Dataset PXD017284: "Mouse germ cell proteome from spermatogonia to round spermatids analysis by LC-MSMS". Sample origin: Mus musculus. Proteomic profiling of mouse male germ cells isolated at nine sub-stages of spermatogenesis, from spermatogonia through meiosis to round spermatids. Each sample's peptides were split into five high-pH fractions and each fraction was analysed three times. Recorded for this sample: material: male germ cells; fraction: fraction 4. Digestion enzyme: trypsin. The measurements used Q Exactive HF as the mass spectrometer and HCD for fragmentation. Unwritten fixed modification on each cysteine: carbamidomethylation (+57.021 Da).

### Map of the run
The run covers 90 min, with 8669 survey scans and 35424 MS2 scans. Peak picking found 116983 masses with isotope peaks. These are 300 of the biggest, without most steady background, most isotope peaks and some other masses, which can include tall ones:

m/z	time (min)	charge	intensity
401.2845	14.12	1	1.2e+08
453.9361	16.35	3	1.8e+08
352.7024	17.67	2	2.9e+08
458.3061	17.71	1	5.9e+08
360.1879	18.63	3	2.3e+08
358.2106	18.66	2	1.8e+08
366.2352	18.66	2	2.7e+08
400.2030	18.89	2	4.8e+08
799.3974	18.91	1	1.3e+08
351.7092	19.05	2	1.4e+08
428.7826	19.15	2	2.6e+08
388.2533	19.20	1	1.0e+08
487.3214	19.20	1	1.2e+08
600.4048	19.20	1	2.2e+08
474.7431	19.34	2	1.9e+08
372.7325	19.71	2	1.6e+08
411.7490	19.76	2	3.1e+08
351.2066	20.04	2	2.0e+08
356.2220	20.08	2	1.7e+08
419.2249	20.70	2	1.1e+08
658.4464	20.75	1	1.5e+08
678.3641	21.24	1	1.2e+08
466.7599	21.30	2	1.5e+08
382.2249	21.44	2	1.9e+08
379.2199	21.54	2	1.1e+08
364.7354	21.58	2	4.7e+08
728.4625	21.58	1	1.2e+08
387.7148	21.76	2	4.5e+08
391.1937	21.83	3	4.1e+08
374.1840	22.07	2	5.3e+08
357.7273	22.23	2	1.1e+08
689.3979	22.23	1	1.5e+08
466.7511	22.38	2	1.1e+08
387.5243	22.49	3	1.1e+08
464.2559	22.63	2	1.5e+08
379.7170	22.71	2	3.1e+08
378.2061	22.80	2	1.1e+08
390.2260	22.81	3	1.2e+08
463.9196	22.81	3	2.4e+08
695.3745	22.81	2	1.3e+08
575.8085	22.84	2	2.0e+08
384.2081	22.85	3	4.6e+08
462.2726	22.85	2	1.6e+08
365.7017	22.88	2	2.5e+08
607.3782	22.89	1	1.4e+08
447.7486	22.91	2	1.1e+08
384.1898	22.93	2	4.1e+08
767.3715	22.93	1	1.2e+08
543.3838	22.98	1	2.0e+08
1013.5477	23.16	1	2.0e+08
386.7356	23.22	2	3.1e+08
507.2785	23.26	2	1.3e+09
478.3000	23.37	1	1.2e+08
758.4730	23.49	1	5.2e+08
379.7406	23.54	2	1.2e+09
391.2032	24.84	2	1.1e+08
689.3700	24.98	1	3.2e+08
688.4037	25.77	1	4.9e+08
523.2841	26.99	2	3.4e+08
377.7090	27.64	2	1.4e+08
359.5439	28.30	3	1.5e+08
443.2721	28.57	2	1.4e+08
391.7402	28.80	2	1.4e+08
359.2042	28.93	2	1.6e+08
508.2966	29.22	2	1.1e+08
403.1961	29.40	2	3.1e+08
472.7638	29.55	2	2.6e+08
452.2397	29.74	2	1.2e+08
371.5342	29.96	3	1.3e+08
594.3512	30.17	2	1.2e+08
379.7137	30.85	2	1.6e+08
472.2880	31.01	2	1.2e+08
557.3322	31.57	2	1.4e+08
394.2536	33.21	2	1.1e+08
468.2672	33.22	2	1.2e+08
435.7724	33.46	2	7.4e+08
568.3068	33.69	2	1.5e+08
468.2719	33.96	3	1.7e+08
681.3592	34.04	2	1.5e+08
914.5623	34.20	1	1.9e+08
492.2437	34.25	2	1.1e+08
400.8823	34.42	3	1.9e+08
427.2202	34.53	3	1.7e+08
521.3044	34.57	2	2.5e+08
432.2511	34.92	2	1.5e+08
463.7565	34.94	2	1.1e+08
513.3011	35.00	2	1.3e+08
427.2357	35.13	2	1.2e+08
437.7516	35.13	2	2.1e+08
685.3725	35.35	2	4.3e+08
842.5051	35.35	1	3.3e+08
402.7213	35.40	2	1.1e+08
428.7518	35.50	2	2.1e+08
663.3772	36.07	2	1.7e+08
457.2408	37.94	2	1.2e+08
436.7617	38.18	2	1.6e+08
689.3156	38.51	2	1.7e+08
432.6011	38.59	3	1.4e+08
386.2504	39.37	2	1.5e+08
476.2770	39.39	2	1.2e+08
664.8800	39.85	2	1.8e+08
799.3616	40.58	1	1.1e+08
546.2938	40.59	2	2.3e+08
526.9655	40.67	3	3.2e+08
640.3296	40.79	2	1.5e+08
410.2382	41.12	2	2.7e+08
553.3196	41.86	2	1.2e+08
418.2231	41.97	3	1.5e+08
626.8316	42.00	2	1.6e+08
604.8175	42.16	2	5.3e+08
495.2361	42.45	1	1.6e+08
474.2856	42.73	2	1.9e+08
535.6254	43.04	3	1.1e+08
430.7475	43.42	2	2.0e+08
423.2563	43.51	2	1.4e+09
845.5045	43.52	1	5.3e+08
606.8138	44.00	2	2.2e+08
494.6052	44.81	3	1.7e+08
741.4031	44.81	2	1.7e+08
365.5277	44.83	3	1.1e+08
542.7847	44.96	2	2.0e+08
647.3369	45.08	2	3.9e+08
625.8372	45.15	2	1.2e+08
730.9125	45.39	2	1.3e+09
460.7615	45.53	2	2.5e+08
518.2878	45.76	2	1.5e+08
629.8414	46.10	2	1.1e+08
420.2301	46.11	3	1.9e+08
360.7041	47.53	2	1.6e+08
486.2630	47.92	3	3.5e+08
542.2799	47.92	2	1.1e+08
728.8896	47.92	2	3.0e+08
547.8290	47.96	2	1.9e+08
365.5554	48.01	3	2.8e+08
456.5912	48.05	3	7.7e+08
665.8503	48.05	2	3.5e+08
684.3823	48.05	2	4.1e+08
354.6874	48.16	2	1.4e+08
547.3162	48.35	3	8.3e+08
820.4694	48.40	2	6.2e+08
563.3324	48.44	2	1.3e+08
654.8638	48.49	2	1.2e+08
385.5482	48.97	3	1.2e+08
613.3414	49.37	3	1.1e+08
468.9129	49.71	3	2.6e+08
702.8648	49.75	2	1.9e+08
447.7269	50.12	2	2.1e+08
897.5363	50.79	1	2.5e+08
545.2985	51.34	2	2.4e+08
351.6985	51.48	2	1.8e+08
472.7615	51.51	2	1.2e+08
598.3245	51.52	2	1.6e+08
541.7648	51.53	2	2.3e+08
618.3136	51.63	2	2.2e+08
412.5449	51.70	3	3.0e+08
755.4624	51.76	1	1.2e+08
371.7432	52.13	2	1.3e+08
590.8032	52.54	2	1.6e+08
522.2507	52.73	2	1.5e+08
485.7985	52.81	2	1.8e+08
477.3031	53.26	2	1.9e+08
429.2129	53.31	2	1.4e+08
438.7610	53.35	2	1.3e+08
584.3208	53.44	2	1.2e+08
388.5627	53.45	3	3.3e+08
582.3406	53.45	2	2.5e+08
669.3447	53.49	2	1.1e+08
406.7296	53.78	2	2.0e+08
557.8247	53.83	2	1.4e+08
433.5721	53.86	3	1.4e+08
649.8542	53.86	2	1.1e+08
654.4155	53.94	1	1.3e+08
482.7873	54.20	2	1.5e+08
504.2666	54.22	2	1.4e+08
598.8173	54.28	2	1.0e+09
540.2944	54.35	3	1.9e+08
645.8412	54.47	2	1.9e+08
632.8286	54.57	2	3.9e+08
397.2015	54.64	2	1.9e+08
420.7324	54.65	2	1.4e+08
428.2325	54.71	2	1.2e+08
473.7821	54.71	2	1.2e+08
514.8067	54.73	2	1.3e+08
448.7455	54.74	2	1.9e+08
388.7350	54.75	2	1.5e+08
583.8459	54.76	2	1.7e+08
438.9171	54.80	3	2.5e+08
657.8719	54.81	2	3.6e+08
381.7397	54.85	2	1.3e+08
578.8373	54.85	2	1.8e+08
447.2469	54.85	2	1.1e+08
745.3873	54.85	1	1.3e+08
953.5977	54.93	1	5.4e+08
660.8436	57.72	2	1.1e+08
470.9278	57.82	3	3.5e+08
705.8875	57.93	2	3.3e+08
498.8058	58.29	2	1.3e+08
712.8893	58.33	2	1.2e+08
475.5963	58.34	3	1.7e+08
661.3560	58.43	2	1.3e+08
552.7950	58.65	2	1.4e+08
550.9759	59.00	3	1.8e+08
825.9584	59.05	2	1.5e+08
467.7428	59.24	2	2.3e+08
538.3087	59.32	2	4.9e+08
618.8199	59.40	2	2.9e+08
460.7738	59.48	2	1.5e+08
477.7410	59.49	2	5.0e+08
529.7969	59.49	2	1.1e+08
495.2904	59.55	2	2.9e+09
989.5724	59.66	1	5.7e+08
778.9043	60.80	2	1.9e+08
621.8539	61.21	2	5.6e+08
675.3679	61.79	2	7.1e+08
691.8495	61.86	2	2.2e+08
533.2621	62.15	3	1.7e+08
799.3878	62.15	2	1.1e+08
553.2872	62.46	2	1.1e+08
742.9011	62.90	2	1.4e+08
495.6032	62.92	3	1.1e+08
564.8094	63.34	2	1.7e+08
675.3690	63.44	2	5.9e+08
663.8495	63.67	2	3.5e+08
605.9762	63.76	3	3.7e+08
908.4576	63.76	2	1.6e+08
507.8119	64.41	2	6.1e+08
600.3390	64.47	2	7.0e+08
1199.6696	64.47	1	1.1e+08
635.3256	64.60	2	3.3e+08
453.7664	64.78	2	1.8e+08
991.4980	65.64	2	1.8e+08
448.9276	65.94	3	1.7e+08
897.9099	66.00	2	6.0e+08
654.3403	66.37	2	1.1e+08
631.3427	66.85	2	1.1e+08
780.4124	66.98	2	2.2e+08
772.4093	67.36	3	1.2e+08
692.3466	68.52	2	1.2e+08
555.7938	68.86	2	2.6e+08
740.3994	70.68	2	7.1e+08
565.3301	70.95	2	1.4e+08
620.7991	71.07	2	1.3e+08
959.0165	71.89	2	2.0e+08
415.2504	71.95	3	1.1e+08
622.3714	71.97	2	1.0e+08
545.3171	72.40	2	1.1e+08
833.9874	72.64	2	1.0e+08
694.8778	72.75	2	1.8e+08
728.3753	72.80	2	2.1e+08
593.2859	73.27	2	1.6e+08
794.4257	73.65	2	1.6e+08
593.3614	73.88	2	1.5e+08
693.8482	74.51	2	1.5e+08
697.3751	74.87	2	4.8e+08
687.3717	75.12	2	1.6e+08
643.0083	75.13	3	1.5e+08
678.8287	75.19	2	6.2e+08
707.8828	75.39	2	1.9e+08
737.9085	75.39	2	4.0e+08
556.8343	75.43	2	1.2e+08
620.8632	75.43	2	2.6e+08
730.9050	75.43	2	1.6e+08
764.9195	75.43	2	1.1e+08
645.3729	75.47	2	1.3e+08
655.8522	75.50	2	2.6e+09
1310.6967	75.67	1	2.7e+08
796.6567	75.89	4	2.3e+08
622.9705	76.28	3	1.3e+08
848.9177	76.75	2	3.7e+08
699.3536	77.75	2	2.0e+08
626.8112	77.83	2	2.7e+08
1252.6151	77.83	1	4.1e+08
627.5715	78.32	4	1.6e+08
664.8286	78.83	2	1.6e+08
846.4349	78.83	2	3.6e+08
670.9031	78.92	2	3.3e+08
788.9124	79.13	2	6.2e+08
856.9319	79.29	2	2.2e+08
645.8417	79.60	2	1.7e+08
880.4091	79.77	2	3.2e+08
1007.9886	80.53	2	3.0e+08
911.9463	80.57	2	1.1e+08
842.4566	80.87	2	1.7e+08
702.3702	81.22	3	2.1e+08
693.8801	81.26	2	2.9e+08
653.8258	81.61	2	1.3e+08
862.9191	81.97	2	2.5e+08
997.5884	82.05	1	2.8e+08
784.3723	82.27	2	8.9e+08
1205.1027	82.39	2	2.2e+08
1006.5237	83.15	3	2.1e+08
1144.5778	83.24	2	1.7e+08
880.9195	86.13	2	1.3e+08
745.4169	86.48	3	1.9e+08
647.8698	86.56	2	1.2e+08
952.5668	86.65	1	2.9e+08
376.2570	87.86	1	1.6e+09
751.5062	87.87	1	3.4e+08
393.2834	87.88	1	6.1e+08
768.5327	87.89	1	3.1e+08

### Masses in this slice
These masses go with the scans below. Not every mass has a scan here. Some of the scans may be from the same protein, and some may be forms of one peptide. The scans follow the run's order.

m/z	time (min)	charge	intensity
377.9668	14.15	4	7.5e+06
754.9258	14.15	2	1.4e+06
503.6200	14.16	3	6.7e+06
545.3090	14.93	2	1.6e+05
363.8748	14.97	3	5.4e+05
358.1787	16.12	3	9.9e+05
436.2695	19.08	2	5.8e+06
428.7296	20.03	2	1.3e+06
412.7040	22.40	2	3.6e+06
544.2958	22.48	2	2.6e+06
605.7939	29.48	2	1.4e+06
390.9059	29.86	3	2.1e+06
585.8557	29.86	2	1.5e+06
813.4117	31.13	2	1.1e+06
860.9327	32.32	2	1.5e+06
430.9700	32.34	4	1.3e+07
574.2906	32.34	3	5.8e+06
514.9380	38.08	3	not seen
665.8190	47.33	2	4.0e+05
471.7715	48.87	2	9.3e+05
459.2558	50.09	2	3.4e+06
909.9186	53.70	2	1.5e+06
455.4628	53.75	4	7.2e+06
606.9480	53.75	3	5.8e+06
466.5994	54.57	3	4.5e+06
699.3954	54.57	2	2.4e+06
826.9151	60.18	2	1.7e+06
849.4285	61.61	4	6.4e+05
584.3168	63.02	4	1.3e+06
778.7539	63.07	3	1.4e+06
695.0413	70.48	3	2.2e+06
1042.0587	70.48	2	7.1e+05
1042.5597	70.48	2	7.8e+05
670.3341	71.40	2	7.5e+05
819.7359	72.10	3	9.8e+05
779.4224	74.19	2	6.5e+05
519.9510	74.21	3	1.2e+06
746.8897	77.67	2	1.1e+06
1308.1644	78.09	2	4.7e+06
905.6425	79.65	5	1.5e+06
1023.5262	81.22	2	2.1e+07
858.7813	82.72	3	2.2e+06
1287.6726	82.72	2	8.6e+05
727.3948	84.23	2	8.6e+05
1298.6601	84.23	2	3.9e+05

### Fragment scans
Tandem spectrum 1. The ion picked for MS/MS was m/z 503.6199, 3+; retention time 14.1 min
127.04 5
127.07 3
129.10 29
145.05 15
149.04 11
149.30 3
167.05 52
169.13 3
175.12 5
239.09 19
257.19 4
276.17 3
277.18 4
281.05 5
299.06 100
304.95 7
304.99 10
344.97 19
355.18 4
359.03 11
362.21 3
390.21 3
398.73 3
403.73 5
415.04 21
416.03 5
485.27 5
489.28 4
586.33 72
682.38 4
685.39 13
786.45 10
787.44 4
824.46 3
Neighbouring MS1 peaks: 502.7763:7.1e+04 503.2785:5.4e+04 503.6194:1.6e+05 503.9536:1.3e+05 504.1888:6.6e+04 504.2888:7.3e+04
Possible peptides:
1. KKLESHTVPVQSR | almost certain, 99%
From: DNA (cytosine-5)-methyltransferase 1 (Dnmt1, P13864)
Interpreted peaks: 586.33 -> y5; 129.10 -> b2^2+; 685.39 -> y6; 786.45 -> y7; 403.73 -> b7-18^2+; 175.12 -> y1; 489.28 -> y4; 257.19 -> b2; 682.38 -> y12-17^2+; 824.46 -> b7; 362.21 -> b6^2+; 390.21 -> y3

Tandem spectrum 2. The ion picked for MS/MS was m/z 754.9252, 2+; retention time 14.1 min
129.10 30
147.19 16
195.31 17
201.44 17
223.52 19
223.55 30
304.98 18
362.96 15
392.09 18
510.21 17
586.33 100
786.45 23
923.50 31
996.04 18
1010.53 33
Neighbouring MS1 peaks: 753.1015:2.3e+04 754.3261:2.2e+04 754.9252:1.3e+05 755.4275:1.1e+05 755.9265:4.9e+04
Possible peptides:
1. KKLESHTVPVQSR | highly likely, 90%
From: DNA (cytosine-5)-methyltransferase 1 (Dnmt1, P13864)
Interpreted peaks: 586.33 -> y5; 1010.53 -> y9; 923.50 -> y8; 786.45 -> y7

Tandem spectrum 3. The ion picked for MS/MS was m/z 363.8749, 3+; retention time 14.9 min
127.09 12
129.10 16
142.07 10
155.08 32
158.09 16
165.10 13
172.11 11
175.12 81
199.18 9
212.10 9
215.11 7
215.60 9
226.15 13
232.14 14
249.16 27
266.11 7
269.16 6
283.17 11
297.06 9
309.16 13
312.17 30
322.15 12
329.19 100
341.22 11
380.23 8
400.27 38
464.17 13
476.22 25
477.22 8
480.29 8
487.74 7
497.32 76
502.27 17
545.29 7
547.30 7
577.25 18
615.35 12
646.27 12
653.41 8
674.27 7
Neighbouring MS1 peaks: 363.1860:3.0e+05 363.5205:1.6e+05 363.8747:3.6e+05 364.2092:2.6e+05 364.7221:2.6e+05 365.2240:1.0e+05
Possible peptides:
1. QGPGPGVPPKR | highly likely, 90%
From: DNA polymerase delta catalytic subunit (Pold1, P52431)
Interpreted peaks: 175.12 -> y1; 497.32 -> y4; 400.27 -> y3; 155.08 -> internal-GP; 249.16 -> y4^2+; 476.22 -> b6-18; 158.09 -> a2; 309.16 -> internal-GPGP; 226.15 -> internal-PK; 322.15 -> b4-18; 127.09 -> internal-GP-28; 212.10 -> internal-GPG; 653.41 -> y6; 480.29 -> y4-17; 266.11 -> b3-17

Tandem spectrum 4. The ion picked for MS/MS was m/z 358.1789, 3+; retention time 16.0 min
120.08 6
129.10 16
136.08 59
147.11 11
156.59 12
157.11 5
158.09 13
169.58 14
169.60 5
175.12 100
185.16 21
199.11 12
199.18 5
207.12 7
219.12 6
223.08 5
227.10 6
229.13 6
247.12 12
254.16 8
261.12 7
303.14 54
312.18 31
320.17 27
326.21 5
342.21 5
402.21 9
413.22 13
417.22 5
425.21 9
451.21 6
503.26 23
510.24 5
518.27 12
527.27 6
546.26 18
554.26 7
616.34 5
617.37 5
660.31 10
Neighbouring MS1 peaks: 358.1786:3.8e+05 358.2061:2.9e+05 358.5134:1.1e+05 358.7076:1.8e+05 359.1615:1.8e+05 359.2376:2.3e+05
Possible peptides:
1. YRPENTHR | almost certain, 99%
From: DNA (cytosine-5)-methyltransferase 1 (Dnmt1, P13864)
Interpreted peaks: 175.12 -> y1; 136.08 -> imm. Y; 303.14 -> b2-17; 312.18 -> y2; 320.17 -> b2; 546.26 -> b4; 413.22 -> y3; 158.09 -> y1-17; 199.11 -> internal-PE-28; 156.59 -> y2^2+; 518.27 -> a4; 660.31 -> b5; 254.16 -> internal-RP; 207.12 -> y3^2+; 527.27 -> y4; 227.10 -> internal-PE; 417.22 -> b3; 510.24 -> y4-17; 157.11 -> y1-18

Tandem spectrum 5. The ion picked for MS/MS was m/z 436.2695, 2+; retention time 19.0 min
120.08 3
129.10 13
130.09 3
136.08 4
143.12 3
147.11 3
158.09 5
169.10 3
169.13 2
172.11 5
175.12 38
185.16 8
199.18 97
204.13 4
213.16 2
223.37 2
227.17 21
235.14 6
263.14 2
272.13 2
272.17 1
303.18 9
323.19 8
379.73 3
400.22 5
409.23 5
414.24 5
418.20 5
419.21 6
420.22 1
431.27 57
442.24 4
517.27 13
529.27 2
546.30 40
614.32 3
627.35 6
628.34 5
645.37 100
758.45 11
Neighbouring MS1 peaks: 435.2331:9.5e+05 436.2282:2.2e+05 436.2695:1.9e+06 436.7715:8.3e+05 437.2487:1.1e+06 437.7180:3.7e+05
Possible peptides:
1. IIKVGGER | highly likely, 95%
From: Actin-related protein 2 (Actr2, P61161)
Interpreted peaks: 645.37 -> y6; 199.18 -> a2; 175.12 -> y1; 227.17 -> b2; 517.27 -> y5; 758.45 -> y7; 323.19 -> y6^2+; 627.35 -> y6-18; 628.34 -> y6-17; 418.20 -> y4; 158.09 -> y1-17; 379.73 -> y7^2+

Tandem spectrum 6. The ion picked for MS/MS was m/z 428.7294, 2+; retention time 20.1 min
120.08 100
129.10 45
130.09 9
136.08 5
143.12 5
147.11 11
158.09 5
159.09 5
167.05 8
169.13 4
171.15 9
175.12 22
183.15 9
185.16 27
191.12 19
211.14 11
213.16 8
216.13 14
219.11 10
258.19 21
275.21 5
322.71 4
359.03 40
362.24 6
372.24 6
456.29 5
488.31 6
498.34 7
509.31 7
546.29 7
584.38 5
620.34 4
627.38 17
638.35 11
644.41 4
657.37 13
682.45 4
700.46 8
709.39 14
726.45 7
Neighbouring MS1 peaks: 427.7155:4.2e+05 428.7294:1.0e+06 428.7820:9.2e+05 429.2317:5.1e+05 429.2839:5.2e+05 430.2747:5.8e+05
Possible peptides:
1. FAEFSKK | almost certain, 99%
From: High mobility group protein B2 (Hmgb2, P30681) (or a close relative)
Interpreted peaks: 120.08 -> imm. F; 129.10 -> y1-18; 191.12 -> a2; 216.13 -> internal-SK; 709.39 -> y6; 638.35 -> y5; 147.11 -> y1; 219.11 -> b2; 130.09 -> y1-17; 509.31 -> y4; 362.24 -> y3; 275.21 -> y2; 620.34 -> y5-18

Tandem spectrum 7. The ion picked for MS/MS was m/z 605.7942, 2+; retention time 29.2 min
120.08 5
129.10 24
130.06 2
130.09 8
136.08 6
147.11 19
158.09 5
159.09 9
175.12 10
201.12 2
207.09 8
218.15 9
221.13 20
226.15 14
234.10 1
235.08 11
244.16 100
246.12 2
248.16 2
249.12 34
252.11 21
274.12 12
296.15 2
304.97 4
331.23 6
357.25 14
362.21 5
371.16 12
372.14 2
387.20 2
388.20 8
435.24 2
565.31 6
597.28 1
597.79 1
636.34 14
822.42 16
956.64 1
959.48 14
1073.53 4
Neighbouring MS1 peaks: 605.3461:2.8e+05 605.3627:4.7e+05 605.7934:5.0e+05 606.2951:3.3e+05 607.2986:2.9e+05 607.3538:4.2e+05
Possible peptides:
1. HNHWAGLYGR | almost certain, 99%
From: DNA (cytosine-5)-methyltransferase 1 (Dnmt1, P13864)
Interpreted peaks: 252.11 -> b2; 822.42 -> y7; 636.34 -> y6; 959.48 -> y8; 371.16 -> b3-18; 235.08 -> b2-17; 175.12 -> y1; 159.09 -> imm. W; 565.31 -> y5; 136.08 -> imm. Y; 158.09 -> y1-17; 1073.53 -> y9; 372.14 -> b3-17; 234.10 -> b2-18; 597.28 -> precursor-17^2+

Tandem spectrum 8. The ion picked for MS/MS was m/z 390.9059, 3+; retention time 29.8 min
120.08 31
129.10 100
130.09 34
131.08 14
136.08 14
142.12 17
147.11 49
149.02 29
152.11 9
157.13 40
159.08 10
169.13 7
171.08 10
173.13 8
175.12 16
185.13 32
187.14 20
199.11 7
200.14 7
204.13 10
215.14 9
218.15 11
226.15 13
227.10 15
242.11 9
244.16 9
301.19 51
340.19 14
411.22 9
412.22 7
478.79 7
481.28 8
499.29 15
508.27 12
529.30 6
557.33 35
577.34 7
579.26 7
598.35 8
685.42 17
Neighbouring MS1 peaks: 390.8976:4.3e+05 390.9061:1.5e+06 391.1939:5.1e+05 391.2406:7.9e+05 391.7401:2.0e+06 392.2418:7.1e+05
Possible peptides:
1. LTSAIKPEIAK | almost certain, 99%
From: Granule associated Rac and RHOG effector 1 (Garre1, Q8C5X1)
Interpreted peaks: 129.10 -> y1-18; 147.11 -> y1; 557.33 -> y5; 130.09 -> y1-17; 187.14 -> a2; 685.42 -> y6; 340.19 -> internal-PEI; 218.15 -> y2; 215.14 -> b2; 411.22 -> internal-PEIA; 478.79 -> y9^2+; 200.14 -> y2-18

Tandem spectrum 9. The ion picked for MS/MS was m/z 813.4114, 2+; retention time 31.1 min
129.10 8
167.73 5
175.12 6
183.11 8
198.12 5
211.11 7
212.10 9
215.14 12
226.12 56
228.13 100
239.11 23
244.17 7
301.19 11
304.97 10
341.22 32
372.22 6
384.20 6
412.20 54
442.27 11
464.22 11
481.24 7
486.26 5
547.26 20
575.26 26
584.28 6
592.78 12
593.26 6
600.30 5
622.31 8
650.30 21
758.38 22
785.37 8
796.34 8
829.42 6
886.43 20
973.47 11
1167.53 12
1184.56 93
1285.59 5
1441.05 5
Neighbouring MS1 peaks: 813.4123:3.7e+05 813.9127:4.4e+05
Possible peptides:
1. LNITPNSGATGNNAGPK | almost certain, 99%
From: Protein NDRG1 (Ndrg1, Q62433)
Interpreted peaks: 228.13 -> b2; 1184.56 -> y13; 226.12 -> internal-AGP; 341.22 -> b3; 758.38 -> y8; 886.43 -> y10; 592.78 -> y13^2+; 215.14 -> internal-IT; 1167.53 -> y13-17; 442.27 -> b4; 301.19 -> y3; 973.47 -> y11; 212.10 -> internal-PN; 129.10 -> y1-18; 211.11 -> b2-17; 244.17 -> y2; 584.28 -> y13-17^2+; 372.22 -> y4; 829.42 -> y9; 600.30 -> y6; 486.26 -> y5

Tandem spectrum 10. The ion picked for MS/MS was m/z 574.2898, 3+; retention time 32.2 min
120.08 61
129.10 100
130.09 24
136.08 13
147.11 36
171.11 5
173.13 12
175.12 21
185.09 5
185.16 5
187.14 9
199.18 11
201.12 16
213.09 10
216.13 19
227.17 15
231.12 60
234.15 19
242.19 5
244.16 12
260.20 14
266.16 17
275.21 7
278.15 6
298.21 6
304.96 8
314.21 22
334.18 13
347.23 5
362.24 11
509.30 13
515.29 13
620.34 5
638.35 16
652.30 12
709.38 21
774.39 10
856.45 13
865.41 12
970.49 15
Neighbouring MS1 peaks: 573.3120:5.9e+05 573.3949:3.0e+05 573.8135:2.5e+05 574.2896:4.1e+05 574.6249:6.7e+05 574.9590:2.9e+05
Compared with scan 6, this peptide measures about 864.40 Da heavier. Recurring here: scan 6's y1, y2, y3, y4, y5 and y6.
Possible peptides:
1. KHPDSSVNFAEFSKK | almost certain, 99%
From: High mobility group protein B2 (Hmgb2, P30681)
Interpreted peaks: 129.10 -> y1-18; 120.08 -> imm. F; 147.11 -> y1; 130.09 -> y1-17; 709.38 -> y6; 266.16 -> b2; 638.35 -> y5; 970.49 -> y8; 509.30 -> y4; 856.45 -> y7; 652.30 -> b6; 865.41 -> b8; 362.24 -> y3; 275.21 -> y2; 620.34 -> y5-18

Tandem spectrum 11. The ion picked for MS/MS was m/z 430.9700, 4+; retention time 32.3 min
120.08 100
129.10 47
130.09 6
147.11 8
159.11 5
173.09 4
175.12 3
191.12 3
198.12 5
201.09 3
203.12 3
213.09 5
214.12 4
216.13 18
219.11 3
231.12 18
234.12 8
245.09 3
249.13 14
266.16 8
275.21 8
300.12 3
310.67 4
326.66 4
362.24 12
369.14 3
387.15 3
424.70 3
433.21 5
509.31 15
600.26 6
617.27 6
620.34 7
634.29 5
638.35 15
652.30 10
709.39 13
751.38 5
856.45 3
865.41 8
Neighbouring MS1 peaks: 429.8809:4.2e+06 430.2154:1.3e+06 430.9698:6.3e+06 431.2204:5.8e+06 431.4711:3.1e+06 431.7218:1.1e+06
Same neutral mass as scan 10, at another charge and at about the same time. Recurring here: that scan's b8, y1, y2, y3, y4, y5, y6 and y7.
Possible peptides:
1. KHPDSSVNFAEFSKK | almost certain, 99%
From: High mobility group protein B2 (Hmgb2, P30681)
Interpreted peaks: 120.08 -> imm. F; 129.10 -> y1-18; 216.13 -> internal-SK; 638.35 -> y5; 509.31 -> y4; 249.13 -> b2-17; 709.39 -> y6; 362.24 -> y3; 652.30 -> b6; 865.41 -> b8; 266.16 -> b2; 147.11 -> y1; 275.21 -> y2; 620.34 -> y5-18; 130.09 -> y1-17; 600.26 -> internal-PDSSVN; 751.38 -> b7; 213.09 -> internal-PD; 433.21 -> b8^2+; 634.29 -> b6-18; 198.12 -> internal-SK-18; 173.09 -> internal-AE-28; 310.67 -> y5-18^2+; 326.66 -> b6^2+; 214.12 -> internal-VN; 219.11 -> internal-FA; 201.09 -> internal-AE; 191.12 -> internal-FA-28; 300.12 -> internal-PDS; 856.45 -> y7; 387.15 -> internal-PDSS; 424.70 -> b8-17^2+

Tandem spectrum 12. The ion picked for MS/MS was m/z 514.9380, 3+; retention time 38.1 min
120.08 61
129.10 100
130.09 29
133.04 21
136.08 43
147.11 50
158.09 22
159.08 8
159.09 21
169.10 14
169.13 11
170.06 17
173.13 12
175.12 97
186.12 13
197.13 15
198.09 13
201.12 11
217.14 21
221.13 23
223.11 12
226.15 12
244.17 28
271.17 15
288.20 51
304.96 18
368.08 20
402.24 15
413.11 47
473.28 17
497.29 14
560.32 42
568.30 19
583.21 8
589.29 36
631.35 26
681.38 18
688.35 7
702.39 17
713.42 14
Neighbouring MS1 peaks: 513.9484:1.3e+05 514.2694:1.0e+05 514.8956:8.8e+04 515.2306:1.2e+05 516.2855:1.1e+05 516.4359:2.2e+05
Possible peptides:
1. KPVNELCAASALNR | almost certain, 99%
From: Transforming growth factor-beta receptor-associated protein 1 (Tgfbrap1, Q3UR70)
Interpreted peaks: 175.12 -> y1; 560.32 -> y5; 631.35 -> y6; 158.09 -> y1-17; 133.04 -> imm. C(cam); 568.30 -> b5; 681.38 -> b6; 702.39 -> y7; 473.28 -> y4; 402.24 -> y3; 226.15 -> b2

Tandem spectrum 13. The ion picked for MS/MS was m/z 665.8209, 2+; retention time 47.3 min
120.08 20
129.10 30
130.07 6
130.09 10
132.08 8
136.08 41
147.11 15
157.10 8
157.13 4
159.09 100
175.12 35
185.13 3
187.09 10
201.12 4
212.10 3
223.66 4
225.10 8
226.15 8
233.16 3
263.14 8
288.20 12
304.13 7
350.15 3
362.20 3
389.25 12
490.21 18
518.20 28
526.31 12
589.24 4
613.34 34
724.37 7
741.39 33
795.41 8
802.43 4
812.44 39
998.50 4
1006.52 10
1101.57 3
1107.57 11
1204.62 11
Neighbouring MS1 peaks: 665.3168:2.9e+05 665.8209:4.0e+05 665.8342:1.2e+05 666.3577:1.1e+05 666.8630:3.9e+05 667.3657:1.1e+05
Possible peptides: no peptide assigned

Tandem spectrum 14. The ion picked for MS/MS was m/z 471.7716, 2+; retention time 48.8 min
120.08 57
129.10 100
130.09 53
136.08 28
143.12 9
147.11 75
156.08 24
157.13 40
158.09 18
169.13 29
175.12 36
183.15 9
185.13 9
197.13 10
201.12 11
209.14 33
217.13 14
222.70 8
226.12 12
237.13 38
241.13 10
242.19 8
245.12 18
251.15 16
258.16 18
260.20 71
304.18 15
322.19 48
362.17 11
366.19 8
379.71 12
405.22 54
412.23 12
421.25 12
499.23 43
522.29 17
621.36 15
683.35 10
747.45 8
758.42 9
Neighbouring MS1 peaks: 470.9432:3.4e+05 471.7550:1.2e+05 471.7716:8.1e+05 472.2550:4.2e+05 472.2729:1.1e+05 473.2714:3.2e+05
Possible peptides:
1. AIHVFDLK | almost certain, 99%
From: Formin-like protein 2 (Fmnl2, A2APV2)
Interpreted peaks: 129.10 -> y1-18; 147.11 -> y1; 260.20 -> y2; 120.08 -> imm. F; 130.09 -> y1-17; 322.19 -> b3; 499.23 -> internal-HVFD; 157.13 -> a2; 237.13 -> internal-HV; 209.14 -> internal-HV-28; 522.29 -> y4; 251.15 -> internal-IH; 621.36 -> y5; 304.18 -> b3-18; 379.71 -> y6^2+; 421.25 -> b4; 362.17 -> internal-VFD; 683.35 -> b6; 185.13 -> b2; 758.42 -> y6; 242.19 -> y2-18

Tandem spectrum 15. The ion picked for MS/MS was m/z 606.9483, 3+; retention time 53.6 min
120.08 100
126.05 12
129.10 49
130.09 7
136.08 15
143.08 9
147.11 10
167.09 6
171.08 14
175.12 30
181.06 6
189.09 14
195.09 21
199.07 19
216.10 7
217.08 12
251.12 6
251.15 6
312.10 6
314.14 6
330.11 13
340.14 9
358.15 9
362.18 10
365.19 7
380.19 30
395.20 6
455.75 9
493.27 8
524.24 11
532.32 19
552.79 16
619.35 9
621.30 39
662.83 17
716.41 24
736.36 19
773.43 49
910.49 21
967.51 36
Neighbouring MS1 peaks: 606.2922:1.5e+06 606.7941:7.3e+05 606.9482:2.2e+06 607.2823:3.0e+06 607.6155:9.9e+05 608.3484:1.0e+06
Possible peptides:
1. ESMFGYHGHGPSPFLR | almost certain, 99%
From: DNA polymerase delta catalytic subunit (Pold1, P52431)
Interpreted peaks: 120.08 -> imm. F; 773.43 -> y7; 967.51 -> y9; 175.12 -> y1; 716.41 -> y6; 910.49 -> y8; 195.09 -> internal-HG; 532.32 -> y4; 199.07 -> b2-18; 736.36 -> y13^2+; 662.83 -> y12^2+; 552.79 -> y10^2+; 136.08 -> imm. Y; 189.09 -> a2; 330.11 -> b3-18; 217.08 -> b2; 358.15 -> internal-GYH; 619.35 -> y5; 455.75 -> y8^2+; 167.09 -> internal-HG-28

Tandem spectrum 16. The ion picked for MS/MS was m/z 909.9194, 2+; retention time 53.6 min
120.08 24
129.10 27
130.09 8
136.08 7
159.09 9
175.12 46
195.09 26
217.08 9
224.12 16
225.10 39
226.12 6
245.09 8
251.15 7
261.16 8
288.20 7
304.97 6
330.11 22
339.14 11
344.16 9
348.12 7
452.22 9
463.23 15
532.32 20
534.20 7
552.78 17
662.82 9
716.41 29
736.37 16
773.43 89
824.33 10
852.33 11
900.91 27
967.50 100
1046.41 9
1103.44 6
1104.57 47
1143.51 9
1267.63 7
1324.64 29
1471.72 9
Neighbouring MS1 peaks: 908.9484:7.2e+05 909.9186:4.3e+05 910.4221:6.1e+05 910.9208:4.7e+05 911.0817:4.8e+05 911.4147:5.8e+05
Same neutral mass as scan 15, at another charge and at about the same time. Recurring here: that scan's y1, y4, y6, y7, y9, y10^2+, y12^2+ and y13^2+.
Possible peptides:
1. ESMFGYHGHGPSPFLR | almost certain, 99%
From: DNA polymerase delta catalytic subunit (Pold1, P52431)
Interpreted peaks: 967.50 -> y9; 773.43 -> y7; 1104.57 -> y10; 175.12 -> y1; 1324.64 -> y12; 716.41 -> y6; 900.91 -> precursor-18^2+; 195.09 -> internal-HG; 120.08 -> imm. F; 330.11 -> b3-18; 532.32 -> y4; 552.78 -> y10^2+; 736.37 -> y13^2+; 852.33 -> b7; 824.33 -> a7; 662.82 -> y12^2+; 1471.72 -> y13; 1046.41 -> b9; 217.08 -> b2; 534.20 -> b5-18; 288.20 -> y2; 1267.63 -> y11; 348.12 -> b3; 136.08 -> imm. Y; 1103.44 -> b10

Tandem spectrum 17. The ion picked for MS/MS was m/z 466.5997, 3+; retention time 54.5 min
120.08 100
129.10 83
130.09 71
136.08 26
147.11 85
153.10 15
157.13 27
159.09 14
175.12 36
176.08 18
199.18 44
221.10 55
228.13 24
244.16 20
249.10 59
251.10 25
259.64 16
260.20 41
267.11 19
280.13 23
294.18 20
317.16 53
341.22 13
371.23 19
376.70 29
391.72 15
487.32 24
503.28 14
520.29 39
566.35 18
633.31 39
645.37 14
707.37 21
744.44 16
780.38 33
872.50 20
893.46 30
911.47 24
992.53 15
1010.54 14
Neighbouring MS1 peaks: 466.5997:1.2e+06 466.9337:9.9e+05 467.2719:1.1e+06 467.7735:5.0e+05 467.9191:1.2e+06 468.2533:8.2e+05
Possible peptides:
1. EHLRDFLVQIK | almost certain, 99%
From: Exportin-1 (Xpo1, Q6P5F9)
Interpreted peaks: 120.08 -> imm. F; 147.11 -> y1; 129.10 -> y1-18; 130.09 -> y1-17; 249.10 -> b2-18; 317.16 -> b5-18^2+; 260.20 -> y2; 633.31 -> b5-18; 780.38 -> b6-18; 893.46 -> b7-18; 911.47 -> b7; 487.32 -> y4; 228.13 -> internal-VQ; 244.16 -> y4^2+; 267.11 -> b2; 371.23 -> y3-17; 566.35 -> y9^2+; 259.64 -> b4-18^2+; 992.53 -> b8-18; 1010.54 -> b8; 341.22 -> internal-LVQ

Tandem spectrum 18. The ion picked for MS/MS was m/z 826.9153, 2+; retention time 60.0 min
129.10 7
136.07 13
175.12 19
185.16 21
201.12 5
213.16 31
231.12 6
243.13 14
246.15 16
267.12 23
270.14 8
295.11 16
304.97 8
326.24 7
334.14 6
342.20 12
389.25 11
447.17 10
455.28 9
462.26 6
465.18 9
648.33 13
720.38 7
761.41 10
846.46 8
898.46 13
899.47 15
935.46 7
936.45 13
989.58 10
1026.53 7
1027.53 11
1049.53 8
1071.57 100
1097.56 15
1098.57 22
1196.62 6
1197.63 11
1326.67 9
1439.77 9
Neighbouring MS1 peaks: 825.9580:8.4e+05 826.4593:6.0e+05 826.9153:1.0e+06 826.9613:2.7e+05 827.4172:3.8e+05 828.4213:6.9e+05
Possible peptides:
1. MYSTVPQASALDLTR | highly likely, 90%
From: Importin-13 (Ipo13, Q8K0C1)
Interpreted peaks: 1071.57 -> y10; 267.12 -> a2; 175.12 -> y1; 295.11 -> b2; 136.07 -> imm. Y; 342.20 -> internal-LDL; 389.25 -> y3; 465.18 -> b4-18; 846.46 -> y8
Likely interfering peptide: LVLEVAQHLGESTVR (2+), giving 213.16 -> b2; 326.24 -> b3; 455.28 -> b4; 462.26 -> y4; 648.33 -> y6; 761.41 -> y7; 898.46 -> y8; 1026.53 -> y9; 1097.56 -> y10

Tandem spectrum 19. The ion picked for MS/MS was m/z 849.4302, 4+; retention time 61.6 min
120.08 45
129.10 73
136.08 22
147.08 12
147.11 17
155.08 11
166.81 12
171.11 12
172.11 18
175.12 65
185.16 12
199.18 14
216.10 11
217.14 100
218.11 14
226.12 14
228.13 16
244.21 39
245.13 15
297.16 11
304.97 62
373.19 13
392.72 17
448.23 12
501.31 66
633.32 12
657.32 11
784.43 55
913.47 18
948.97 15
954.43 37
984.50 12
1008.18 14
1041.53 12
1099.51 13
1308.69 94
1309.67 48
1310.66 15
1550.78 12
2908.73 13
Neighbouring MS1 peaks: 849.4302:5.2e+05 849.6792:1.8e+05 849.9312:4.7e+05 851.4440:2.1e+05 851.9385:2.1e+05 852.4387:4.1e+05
Possible peptides:
1. MLQALEREPMNLASQMNKPGIQEPADKPTR picked at isotope +1 | highly likely, 90%
From: Protein SCAI (Scai, Q8C8N2)
Interpreted peaks: 217.14 -> a2; 1308.69 -> y12; 501.31 -> y4; 175.12 -> y1; 784.43 -> y7; 913.47 -> y8; 392.72 -> y7^2+; 228.13 -> internal-NL; 245.13 -> b2; 948.97 -> y17^2+; 373.19 -> b3; 448.23 -> y8-18^2+; 1550.78 -> b28-18^2+; 1041.53 -> y9; 984.50 -> y18^2+; 171.11 -> internal-GI; 155.08 -> internal-PG; 216.10 -> internal-SQ; 657.32 -> b11^2+

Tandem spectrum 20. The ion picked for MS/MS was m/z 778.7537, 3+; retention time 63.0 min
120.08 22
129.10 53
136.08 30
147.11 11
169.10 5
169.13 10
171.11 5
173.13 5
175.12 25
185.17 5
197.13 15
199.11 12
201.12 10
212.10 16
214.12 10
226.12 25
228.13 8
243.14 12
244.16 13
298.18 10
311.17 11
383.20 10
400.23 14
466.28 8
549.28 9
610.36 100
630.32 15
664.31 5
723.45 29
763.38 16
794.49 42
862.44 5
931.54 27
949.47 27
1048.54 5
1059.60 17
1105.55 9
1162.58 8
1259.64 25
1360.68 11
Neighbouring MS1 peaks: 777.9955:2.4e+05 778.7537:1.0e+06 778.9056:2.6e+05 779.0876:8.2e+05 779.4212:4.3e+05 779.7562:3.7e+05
Possible peptides:
1. VNKDNLTDLYVQHAIPLPQR | highly likely, 90%
From: Ashwin (Q922M7)
Interpreted peaks: 610.36 -> y5; 794.49 -> y7; 136.08 -> imm. Y; 723.45 -> y6; 931.54 -> y8; 175.12 -> y1; 226.12 -> internal-PQ; 1059.60 -> y9; 400.23 -> y3; 243.14 -> internal-NK; 214.12 -> b2; 383.20 -> y3-17; 466.28 -> y8^2+; 228.13 -> internal-NL
Likely interfering peptide: VPTPNVSVVDLTCR (2+), giving 197.13 -> b2; 298.18 -> b3; 549.28 -> y4; 664.31 -> y5; 763.38 -> y6; 862.44 -> y7; 949.47 -> y8; 1048.54 -> y9; 1162.58 -> y10; 1259.64 -> y11; 1360.68 -> y12

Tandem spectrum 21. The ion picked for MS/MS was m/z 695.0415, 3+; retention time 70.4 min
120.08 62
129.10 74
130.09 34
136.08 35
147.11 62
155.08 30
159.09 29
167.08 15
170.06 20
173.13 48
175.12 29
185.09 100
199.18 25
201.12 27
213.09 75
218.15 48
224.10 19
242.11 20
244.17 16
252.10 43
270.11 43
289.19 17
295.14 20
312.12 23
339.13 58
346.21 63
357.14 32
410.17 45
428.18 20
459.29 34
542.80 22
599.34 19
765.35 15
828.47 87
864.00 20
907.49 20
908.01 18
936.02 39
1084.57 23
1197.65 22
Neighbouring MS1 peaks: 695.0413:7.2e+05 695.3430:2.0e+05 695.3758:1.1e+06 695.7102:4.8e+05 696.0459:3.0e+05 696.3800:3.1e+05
Possible peptides:
1. DPGSAPSLGDRVPYVIIGAAK | highly likely, 90%
From: DNA polymerase delta catalytic subunit (Pold1, P52431)
Interpreted peaks: 185.09 -> a2; 828.47 -> y16^2+; 213.09 -> b2; 129.10 -> y1-18; 346.21 -> y4; 147.11 -> y1; 339.13 -> b4-18; 218.15 -> y2; 410.17 -> b5-18; 252.10 -> b3-18; 270.11 -> b3; 936.02 -> y19^2+; 136.08 -> imm. Y; 130.09 -> y1-17; 459.29 -> y5; 357.14 -> b4; 155.08 -> internal-PG; 201.12 -> y2-17; 428.18 -> b5; 242.11 -> a3; 864.00 -> y17^2+; 289.19 -> y3

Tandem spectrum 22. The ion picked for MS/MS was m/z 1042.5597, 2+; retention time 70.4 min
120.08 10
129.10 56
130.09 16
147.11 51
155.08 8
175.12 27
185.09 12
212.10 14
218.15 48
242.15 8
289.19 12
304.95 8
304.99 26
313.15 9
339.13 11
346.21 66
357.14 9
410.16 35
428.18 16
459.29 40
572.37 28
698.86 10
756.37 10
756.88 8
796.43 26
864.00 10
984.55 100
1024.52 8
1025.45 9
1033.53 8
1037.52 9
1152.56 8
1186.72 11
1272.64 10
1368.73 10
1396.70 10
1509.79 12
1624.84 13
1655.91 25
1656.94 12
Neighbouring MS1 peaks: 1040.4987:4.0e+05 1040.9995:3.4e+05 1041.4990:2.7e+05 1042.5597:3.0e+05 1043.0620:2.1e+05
Possible peptides:
1. DPGSAPSLGDRVPYVIIGAAK picked at isotope +1 | almost certain, 99%
From: DNA polymerase delta catalytic subunit (Pold1, P52431)
Interpreted peaks: 984.55 -> y20^2+; 346.21 -> y4; 129.10 -> y1-18; 147.11 -> y1; 218.15 -> y2; 459.29 -> y5; 410.16 -> b5-18; 572.37 -> y6; 428.18 -> b5; 130.09 -> y1-17; 1624.84 -> b16; 289.19 -> y3; 185.09 -> a2; 339.13 -> b4-18; 1186.72 -> y11; 756.37 -> b15^2+; 864.00 -> y17^2+; 357.14 -> b4; 313.15 -> internal-PGSA; 1152.56 -> b12; 155.08 -> internal-PG; 242.15 -> internal-IGA; 1033.53 -> precursor-17^2+

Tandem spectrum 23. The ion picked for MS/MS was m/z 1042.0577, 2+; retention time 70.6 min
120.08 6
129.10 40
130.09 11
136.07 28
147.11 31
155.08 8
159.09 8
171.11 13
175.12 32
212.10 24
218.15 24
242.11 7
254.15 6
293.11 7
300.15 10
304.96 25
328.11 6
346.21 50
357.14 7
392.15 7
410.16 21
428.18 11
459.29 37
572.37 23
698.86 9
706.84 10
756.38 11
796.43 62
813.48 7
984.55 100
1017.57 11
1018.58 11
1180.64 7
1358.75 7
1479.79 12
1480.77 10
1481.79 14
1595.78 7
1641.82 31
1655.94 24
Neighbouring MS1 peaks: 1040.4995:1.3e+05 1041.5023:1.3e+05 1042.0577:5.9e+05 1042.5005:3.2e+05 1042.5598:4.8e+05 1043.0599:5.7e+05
The same neutral mass as scan 21, at another charge and at about the same time. Recurring here: scan 21's b4, b5, y1, y2, y4 and y5.
Possible peptides:
1. DPGSAPSLGDRVPYVIIGAAK | highly likely, 90%
From: DNA polymerase delta catalytic subunit (Pold1, P52431)
Interpreted peaks: 984.55 -> y20^2+; 346.21 -> y4; 129.10 -> y1-18; 459.29 -> y5; 147.11 -> y1; 136.07 -> imm. Y; 218.15 -> y2; 1655.94 -> y16; 572.37 -> y6; 410.16 -> b5-18; 171.11 -> internal-LG; 756.38 -> b15^2+; 130.09 -> y1-17; 428.18 -> b5; 706.84 -> b14^2+; 155.08 -> internal-PG; 242.11 -> a3; 357.14 -> b4; 1358.75 -> y13

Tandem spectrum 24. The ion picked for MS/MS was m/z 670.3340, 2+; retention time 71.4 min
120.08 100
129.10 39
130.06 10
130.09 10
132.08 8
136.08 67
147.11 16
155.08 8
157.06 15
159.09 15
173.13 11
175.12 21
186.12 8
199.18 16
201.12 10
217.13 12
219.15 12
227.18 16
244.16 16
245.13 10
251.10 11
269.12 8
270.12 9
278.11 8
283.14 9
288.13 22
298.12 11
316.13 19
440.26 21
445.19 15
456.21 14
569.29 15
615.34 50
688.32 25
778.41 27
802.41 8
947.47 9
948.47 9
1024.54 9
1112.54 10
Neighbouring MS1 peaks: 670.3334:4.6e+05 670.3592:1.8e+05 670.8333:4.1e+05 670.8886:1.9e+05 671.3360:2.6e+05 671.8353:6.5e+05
Possible peptides:
1. EWFVYPGNSLK | highly likely, 90%
From: Constitutive coactivator of peroxisome proliferator-activated receptor gamma (Fam120b, Q6RI63)
Interpreted peaks: 120.08 -> imm. F; 136.08 -> imm. Y; 615.34 -> y6; 129.10 -> y1-18; 778.41 -> y7; 288.13 -> a2; 316.13 -> b2; 147.11 -> y1; 159.09 -> imm. W; 445.19 -> b3-18; 173.13 -> internal-SL-28; 298.12 -> b2-18; 201.12 -> internal-SL; 130.09 -> y1-17; 1024.54 -> y9; 269.12 -> internal-PGN; 155.08 -> internal-PG

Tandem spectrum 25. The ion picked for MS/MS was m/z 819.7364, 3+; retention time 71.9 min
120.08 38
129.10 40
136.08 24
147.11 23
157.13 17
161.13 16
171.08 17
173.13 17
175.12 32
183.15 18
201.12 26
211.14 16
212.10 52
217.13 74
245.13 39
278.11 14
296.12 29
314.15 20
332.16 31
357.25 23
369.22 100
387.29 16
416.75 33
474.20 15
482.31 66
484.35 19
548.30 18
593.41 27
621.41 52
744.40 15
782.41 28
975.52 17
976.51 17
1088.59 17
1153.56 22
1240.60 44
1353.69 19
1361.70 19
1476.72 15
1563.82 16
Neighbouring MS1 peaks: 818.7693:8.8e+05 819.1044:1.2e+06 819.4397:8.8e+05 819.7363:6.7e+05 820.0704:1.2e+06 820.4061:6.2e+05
Possible peptides:
1. ESPFSTSASPLLSGSQHFDIPPR | highly likely, 90%
From: Exportin-1 (Xpo1, Q6P5F9)
Interpreted peaks: 369.22 -> y3; 482.31 -> y4; 1240.60 -> y11; 120.08 -> imm. F; 175.12 -> y1; 332.16 -> internal-SPF; 296.12 -> b3-18; 782.41 -> y14^2+; 1153.56 -> y10; 314.15 -> internal-SPF-18; 1353.69 -> y12; 1563.82 -> y14; 744.40 -> y6

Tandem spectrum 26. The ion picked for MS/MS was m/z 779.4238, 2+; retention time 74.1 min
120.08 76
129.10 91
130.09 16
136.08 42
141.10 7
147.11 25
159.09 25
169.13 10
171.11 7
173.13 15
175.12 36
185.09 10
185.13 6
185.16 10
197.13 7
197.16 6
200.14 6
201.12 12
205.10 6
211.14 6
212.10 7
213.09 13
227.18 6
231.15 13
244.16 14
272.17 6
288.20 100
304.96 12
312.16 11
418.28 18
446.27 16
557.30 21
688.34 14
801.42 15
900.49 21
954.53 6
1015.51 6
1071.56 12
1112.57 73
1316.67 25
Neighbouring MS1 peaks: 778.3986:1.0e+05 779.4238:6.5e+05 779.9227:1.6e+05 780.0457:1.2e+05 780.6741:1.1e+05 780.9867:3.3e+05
Possible peptides:
1. KLGFPDVIMPGDIR | almost certain, 99%
From: Dedicator of cytokinesis protein 3 (Dock3, Q8CIQ7)
Interpreted peaks: 288.20 -> y2; 120.08 -> imm. F; 1112.57 -> y10; 175.12 -> y1; 1316.67 -> y12; 900.49 -> y8; 557.30 -> y5; 418.28 -> a4; 446.27 -> b4; 801.42 -> y7; 688.34 -> y6; 213.09 -> internal-PD; 312.16 -> internal-PDV; 185.09 -> internal-PD-28; 171.11 -> internal-LG; 205.10 -> internal-GF; 1015.51 -> y9

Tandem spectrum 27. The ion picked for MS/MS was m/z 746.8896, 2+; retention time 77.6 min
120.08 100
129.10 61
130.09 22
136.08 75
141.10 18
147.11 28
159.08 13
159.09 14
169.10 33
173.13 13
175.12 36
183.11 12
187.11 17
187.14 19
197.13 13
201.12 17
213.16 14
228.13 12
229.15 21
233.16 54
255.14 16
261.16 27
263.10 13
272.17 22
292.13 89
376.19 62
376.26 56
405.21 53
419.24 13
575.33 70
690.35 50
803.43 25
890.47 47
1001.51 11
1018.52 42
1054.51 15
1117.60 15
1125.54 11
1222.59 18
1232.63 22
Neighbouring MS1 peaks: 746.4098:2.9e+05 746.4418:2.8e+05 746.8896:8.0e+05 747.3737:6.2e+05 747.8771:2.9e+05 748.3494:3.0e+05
Possible peptides:
1. LFDVQSLN(+0.98)GVFPR | almost certain, 99%
From: Centrosomal protein of 70 kDa (Cep70, Q6IQY5)
Interpreted peaks: 120.08 -> imm. F; 575.33 -> y5; 376.19 -> b3; 233.16 -> a2; 890.47 -> y8; 1018.52 -> y9; 175.12 -> y1; 261.16 -> b2; 803.43 -> b7; 1232.63 -> y11; 272.17 -> y2; 201.12 -> internal-SL; 255.14 -> y2-17; 1117.60 -> y10; 173.13 -> internal-SL-28; 263.10 -> internal-FD; 419.24 -> y3; 183.11 -> internal-SL-18; 228.13 -> internal-VQ; 1001.51 -> y9-17

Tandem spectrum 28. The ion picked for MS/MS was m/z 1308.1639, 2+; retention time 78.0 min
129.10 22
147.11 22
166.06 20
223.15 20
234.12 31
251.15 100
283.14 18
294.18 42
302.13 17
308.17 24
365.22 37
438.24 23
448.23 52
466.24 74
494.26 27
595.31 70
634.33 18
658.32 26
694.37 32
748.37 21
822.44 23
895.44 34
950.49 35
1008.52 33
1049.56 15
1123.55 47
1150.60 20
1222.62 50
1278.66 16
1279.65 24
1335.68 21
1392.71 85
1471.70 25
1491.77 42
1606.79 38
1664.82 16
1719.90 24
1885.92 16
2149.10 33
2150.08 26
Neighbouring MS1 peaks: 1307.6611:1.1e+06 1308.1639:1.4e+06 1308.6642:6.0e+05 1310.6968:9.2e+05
Possible peptides: none found

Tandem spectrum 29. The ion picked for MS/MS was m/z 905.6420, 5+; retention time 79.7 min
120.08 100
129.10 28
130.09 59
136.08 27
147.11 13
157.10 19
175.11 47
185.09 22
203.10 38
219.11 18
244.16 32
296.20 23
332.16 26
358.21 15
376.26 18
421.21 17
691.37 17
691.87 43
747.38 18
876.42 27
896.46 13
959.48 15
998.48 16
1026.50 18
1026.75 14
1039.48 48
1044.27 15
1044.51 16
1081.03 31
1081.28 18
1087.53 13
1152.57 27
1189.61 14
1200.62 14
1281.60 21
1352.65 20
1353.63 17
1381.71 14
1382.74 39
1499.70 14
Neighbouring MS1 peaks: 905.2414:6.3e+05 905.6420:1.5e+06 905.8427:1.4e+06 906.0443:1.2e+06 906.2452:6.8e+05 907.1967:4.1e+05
Possible peptides:
1. TTFAISQAHLMTALAHTRPSISEDEGKEFAELYENFQNPK picked at isotope +2 | highly likely, 90%
From: Peroxisomal ATPase PEX1 (Pex1, Q5BL07)
Interpreted peaks: 120.08 -> imm. F; 130.09 -> y1-17; 1039.48 -> y8; 175.11 -> a2; 203.10 -> b2; 244.16 -> y2; 129.10 -> y1-18; 1152.57 -> y9; 136.08 -> imm. Y; 876.42 -> y7; 332.16 -> b3-18; 185.09 -> b2-18; 1281.60 -> y10; 1352.65 -> y11; 747.38 -> y6; 219.11 -> internal-FA; 421.21 -> b4; 358.21 -> y3; 1499.70 -> y12; 147.11 -> y1

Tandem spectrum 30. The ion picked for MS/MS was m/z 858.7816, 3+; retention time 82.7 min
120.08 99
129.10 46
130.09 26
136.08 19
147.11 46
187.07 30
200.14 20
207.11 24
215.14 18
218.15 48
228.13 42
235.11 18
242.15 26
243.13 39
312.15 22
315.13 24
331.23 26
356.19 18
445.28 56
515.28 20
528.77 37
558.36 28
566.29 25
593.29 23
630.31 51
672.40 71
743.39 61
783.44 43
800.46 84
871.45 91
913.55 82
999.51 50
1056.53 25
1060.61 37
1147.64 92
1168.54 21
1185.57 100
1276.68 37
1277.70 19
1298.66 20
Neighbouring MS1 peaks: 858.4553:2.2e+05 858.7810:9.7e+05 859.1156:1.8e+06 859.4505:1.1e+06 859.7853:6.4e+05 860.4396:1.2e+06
Possible peptides:
1. KGTIDDLQQGELESFIQNLNLAK | almost certain, 99%
From: CCAAT/enhancer-binding protein zeta (Cebpz, P53569)
Interpreted peaks: 1185.57 -> b11; 120.08 -> imm. F; 1147.64 -> y10; 871.45 -> b8; 800.46 -> y7; 913.55 -> y8; 672.40 -> y6; 743.39 -> b7; 445.28 -> y4; 630.31 -> b6; 999.51 -> b9; 218.15 -> y2; 129.10 -> y1-18; 147.11 -> y1; 783.44 -> y7-17; 228.13 -> internal-NL; 243.13 -> internal-EL; 1276.68 -> y11; 1060.61 -> y9; 528.77 -> b10^2+; 187.07 -> internal-GE; 558.36 -> y5; 130.09 -> y1-17; 242.15 -> internal-LQ; 331.23 -> y3; 1056.53 -> b10; 315.13 -> internal-QGE; 207.11 -> internal-SF-28; 593.29 -> b11^2+; 1168.54 -> b11-17; 200.14 -> y2-18; 1298.66 -> b12; 515.28 -> b5; 356.19 -> internal-IQN; 215.14 -> internal-TI; 235.11 -> internal-SF

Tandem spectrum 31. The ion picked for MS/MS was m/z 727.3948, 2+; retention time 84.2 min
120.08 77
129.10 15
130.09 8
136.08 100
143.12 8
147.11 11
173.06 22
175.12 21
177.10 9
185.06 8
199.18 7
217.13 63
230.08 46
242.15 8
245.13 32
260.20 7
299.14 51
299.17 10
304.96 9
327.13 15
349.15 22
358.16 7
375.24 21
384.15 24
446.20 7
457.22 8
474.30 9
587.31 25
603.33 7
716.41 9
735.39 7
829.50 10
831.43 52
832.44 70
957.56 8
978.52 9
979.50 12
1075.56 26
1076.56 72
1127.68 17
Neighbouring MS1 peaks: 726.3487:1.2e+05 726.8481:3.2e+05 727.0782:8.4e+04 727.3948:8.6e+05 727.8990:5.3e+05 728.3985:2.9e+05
Possible peptides:
1. YYGLQILEN(+0.98)VIK | highly likely, 95%
From: Exportin-1 (Xpo1, Q6P5F9)
Interpreted peaks: 136.08 -> imm. Y; 299.14 -> a2; 384.15 -> b3; 1127.68 -> y10; 327.13 -> b2; 129.10 -> y1-18; 147.11 -> y1; 829.50 -> y7; 299.17 -> internal-GLQ; 474.30 -> y4; 716.41 -> y6; 130.09 -> y1-17; 957.56 -> y8; 603.33 -> y5; 358.16 -> internal-LEN(+0.98); 260.20 -> y2

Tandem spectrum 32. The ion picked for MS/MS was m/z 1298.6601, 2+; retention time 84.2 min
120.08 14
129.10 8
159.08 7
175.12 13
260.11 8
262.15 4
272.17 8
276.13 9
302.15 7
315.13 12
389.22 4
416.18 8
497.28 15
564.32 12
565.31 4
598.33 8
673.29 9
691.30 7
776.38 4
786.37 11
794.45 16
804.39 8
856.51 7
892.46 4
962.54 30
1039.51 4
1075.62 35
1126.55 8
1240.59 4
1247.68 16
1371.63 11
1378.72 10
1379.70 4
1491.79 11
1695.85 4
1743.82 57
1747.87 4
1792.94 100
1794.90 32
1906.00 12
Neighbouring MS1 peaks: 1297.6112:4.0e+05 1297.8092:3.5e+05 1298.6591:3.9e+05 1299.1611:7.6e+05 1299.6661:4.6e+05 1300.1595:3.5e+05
Possible peptides:
1. TGAN(+0.98)AQFLPGFLMGDLPAPVTPQPR | highly likely, 95%
From: Nucleoporin NUP35 (Nup35, Q8R4R6)
Interpreted peaks: 1792.94 -> y17; 1075.62 -> y10; 962.54 -> y9; 794.45 -> y7; 1247.68 -> y12; 497.28 -> y4; 120.08 -> imm. F; 175.12 -> y1; 1906.00 -> y18; 315.13 -> internal-N(+0.98)AQ; 1491.79 -> y14; 786.37 -> b8-18; 1378.72 -> y13; 276.13 -> internal-QF; 673.29 -> b7-18; 272.17 -> y2; 598.33 -> y5; 416.18 -> b5; 804.39 -> b8; 691.30 -> b7; 159.08 -> b2; 302.15 -> internal-PGF; 389.22 -> internal-QFL

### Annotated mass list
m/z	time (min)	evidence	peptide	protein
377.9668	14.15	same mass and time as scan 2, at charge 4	KKLESHTVPVQSR	Dnmt1
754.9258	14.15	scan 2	KKLESHTVPVQSR	Dnmt1
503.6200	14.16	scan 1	KKLESHTVPVQSR	Dnmt1
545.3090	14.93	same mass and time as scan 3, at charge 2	QGPGPGVPPKR	Pold1
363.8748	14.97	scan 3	QGPGPGVPPKR	Pold1
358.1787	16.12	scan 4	YRPENTHR	Dnmt1
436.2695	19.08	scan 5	IIKVGGER	Actr2
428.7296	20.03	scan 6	FAEFSKK	Hmgb2 (or a close relative)
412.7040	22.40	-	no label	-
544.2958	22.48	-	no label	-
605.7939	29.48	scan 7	HNHWAGLYGR	Dnmt1
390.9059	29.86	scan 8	LTSAIKPEIAK	Garre1
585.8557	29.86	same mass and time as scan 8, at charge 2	LTSAIKPEIAK	Garre1
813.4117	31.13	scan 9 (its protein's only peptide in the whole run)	LNITPNSGATGNNAGPK	Ndrg1 (rests on one peptide)
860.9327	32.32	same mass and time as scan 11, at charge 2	KHPDSSVNFAEFSKK	Hmgb2
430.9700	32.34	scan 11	KHPDSSVNFAEFSKK	Hmgb2
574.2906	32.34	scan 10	KHPDSSVNFAEFSKK	Hmgb2
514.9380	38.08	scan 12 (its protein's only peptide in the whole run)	KPVNELCAASALNR	Tgfbrap1 (rests on one peptide)
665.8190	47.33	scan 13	no label	-
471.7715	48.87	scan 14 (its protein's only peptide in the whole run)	AIHVFDLK	Fmnl2 (rests on one peptide)
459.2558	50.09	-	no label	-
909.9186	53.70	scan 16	ESMFGYHGHGPSPFLR	Pold1
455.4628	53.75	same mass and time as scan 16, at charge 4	ESMFGYHGHGPSPFLR	Pold1
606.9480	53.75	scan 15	ESMFGYHGHGPSPFLR	Pold1
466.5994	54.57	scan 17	EHLRDFLVQIK	Xpo1
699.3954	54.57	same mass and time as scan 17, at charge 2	EHLRDFLVQIK	Xpo1
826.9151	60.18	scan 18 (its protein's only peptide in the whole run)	MYSTVPQASALDLTR	Ipo13 (rests on one peptide)
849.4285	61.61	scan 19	MLQALEREPMNLASQMNKPGIQEPADKPTR picked at isotope +1	Scai
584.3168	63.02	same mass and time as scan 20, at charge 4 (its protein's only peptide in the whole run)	VNKDNLTDLYVQHAIPLPQR	Ashwin (Q922M7) (rests on one peptide)
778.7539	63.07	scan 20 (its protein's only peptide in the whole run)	VNKDNLTDLYVQHAIPLPQR	Ashwin (Q922M7) (rests on one peptide)
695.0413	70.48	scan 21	DPGSAPSLGDRVPYVIIGAAK	Pold1
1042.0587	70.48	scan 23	DPGSAPSLGDRVPYVIIGAAK	Pold1
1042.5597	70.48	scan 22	DPGSAPSLGDRVPYVIIGAAK picked at isotope +1	Pold1
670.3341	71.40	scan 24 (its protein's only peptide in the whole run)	EWFVYPGNSLK	Fam120b (rests on one peptide)
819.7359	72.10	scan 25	ESPFSTSASPLLSGSQHFDIPPR	Xpo1
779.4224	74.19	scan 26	KLGFPDVIMPGDIR	Dock3
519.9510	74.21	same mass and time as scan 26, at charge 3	KLGFPDVIMPGDIR	Dock3
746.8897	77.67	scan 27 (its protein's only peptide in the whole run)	LFDVQSLN(+0.98)GVFPR	Cep70 (rests on one peptide)
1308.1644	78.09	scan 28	no label	-
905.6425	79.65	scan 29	TTFAISQAHLMTALAHTRPSISEDEGKEFAELYENFQNPK picked at isotope +2	Pex1
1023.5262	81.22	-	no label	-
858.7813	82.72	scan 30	KGTIDDLQQGELESFIQNLNLAK	Cebpz
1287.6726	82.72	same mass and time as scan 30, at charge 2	KGTIDDLQQGELESFIQNLNLAK	Cebpz
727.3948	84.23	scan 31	YYGLQILEN(+0.98)VIK	Xpo1
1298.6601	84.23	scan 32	TGAN(+0.98)AQFLPGFLMGDLPAPVTPQPR	Nup35

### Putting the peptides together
- Scans 1, 2, 4 and 7: 3 peptides of DNA (cytosine-5)-methyltransferase 1 (Dnmt1, P13864). These scans cover residues 327-339, 1025-1032 and 1509-1518 of its 1620 residues.
- Scans 3, 15, 16, 21, 22 and 23: 3 peptides of DNA polymerase delta catalytic subunit (Pold1, P52431). These scans cover residues 7-17, 194-209 and 909-929 of its 1105 residues.
- Scans 6, 10 and 11: 2 peptides of High mobility group protein B2 (Hmgb2, P30681). These scans cover residues 30-44 of its 210 residues. 1 of the peptides could also come from a close relative.
- Scans 17, 25 and 31: 3 peptides of Exportin-1 (Xpo1, Q6P5F9). These scans cover residues 77-88, 383-405 and 1013-1023 of its 1071 residues.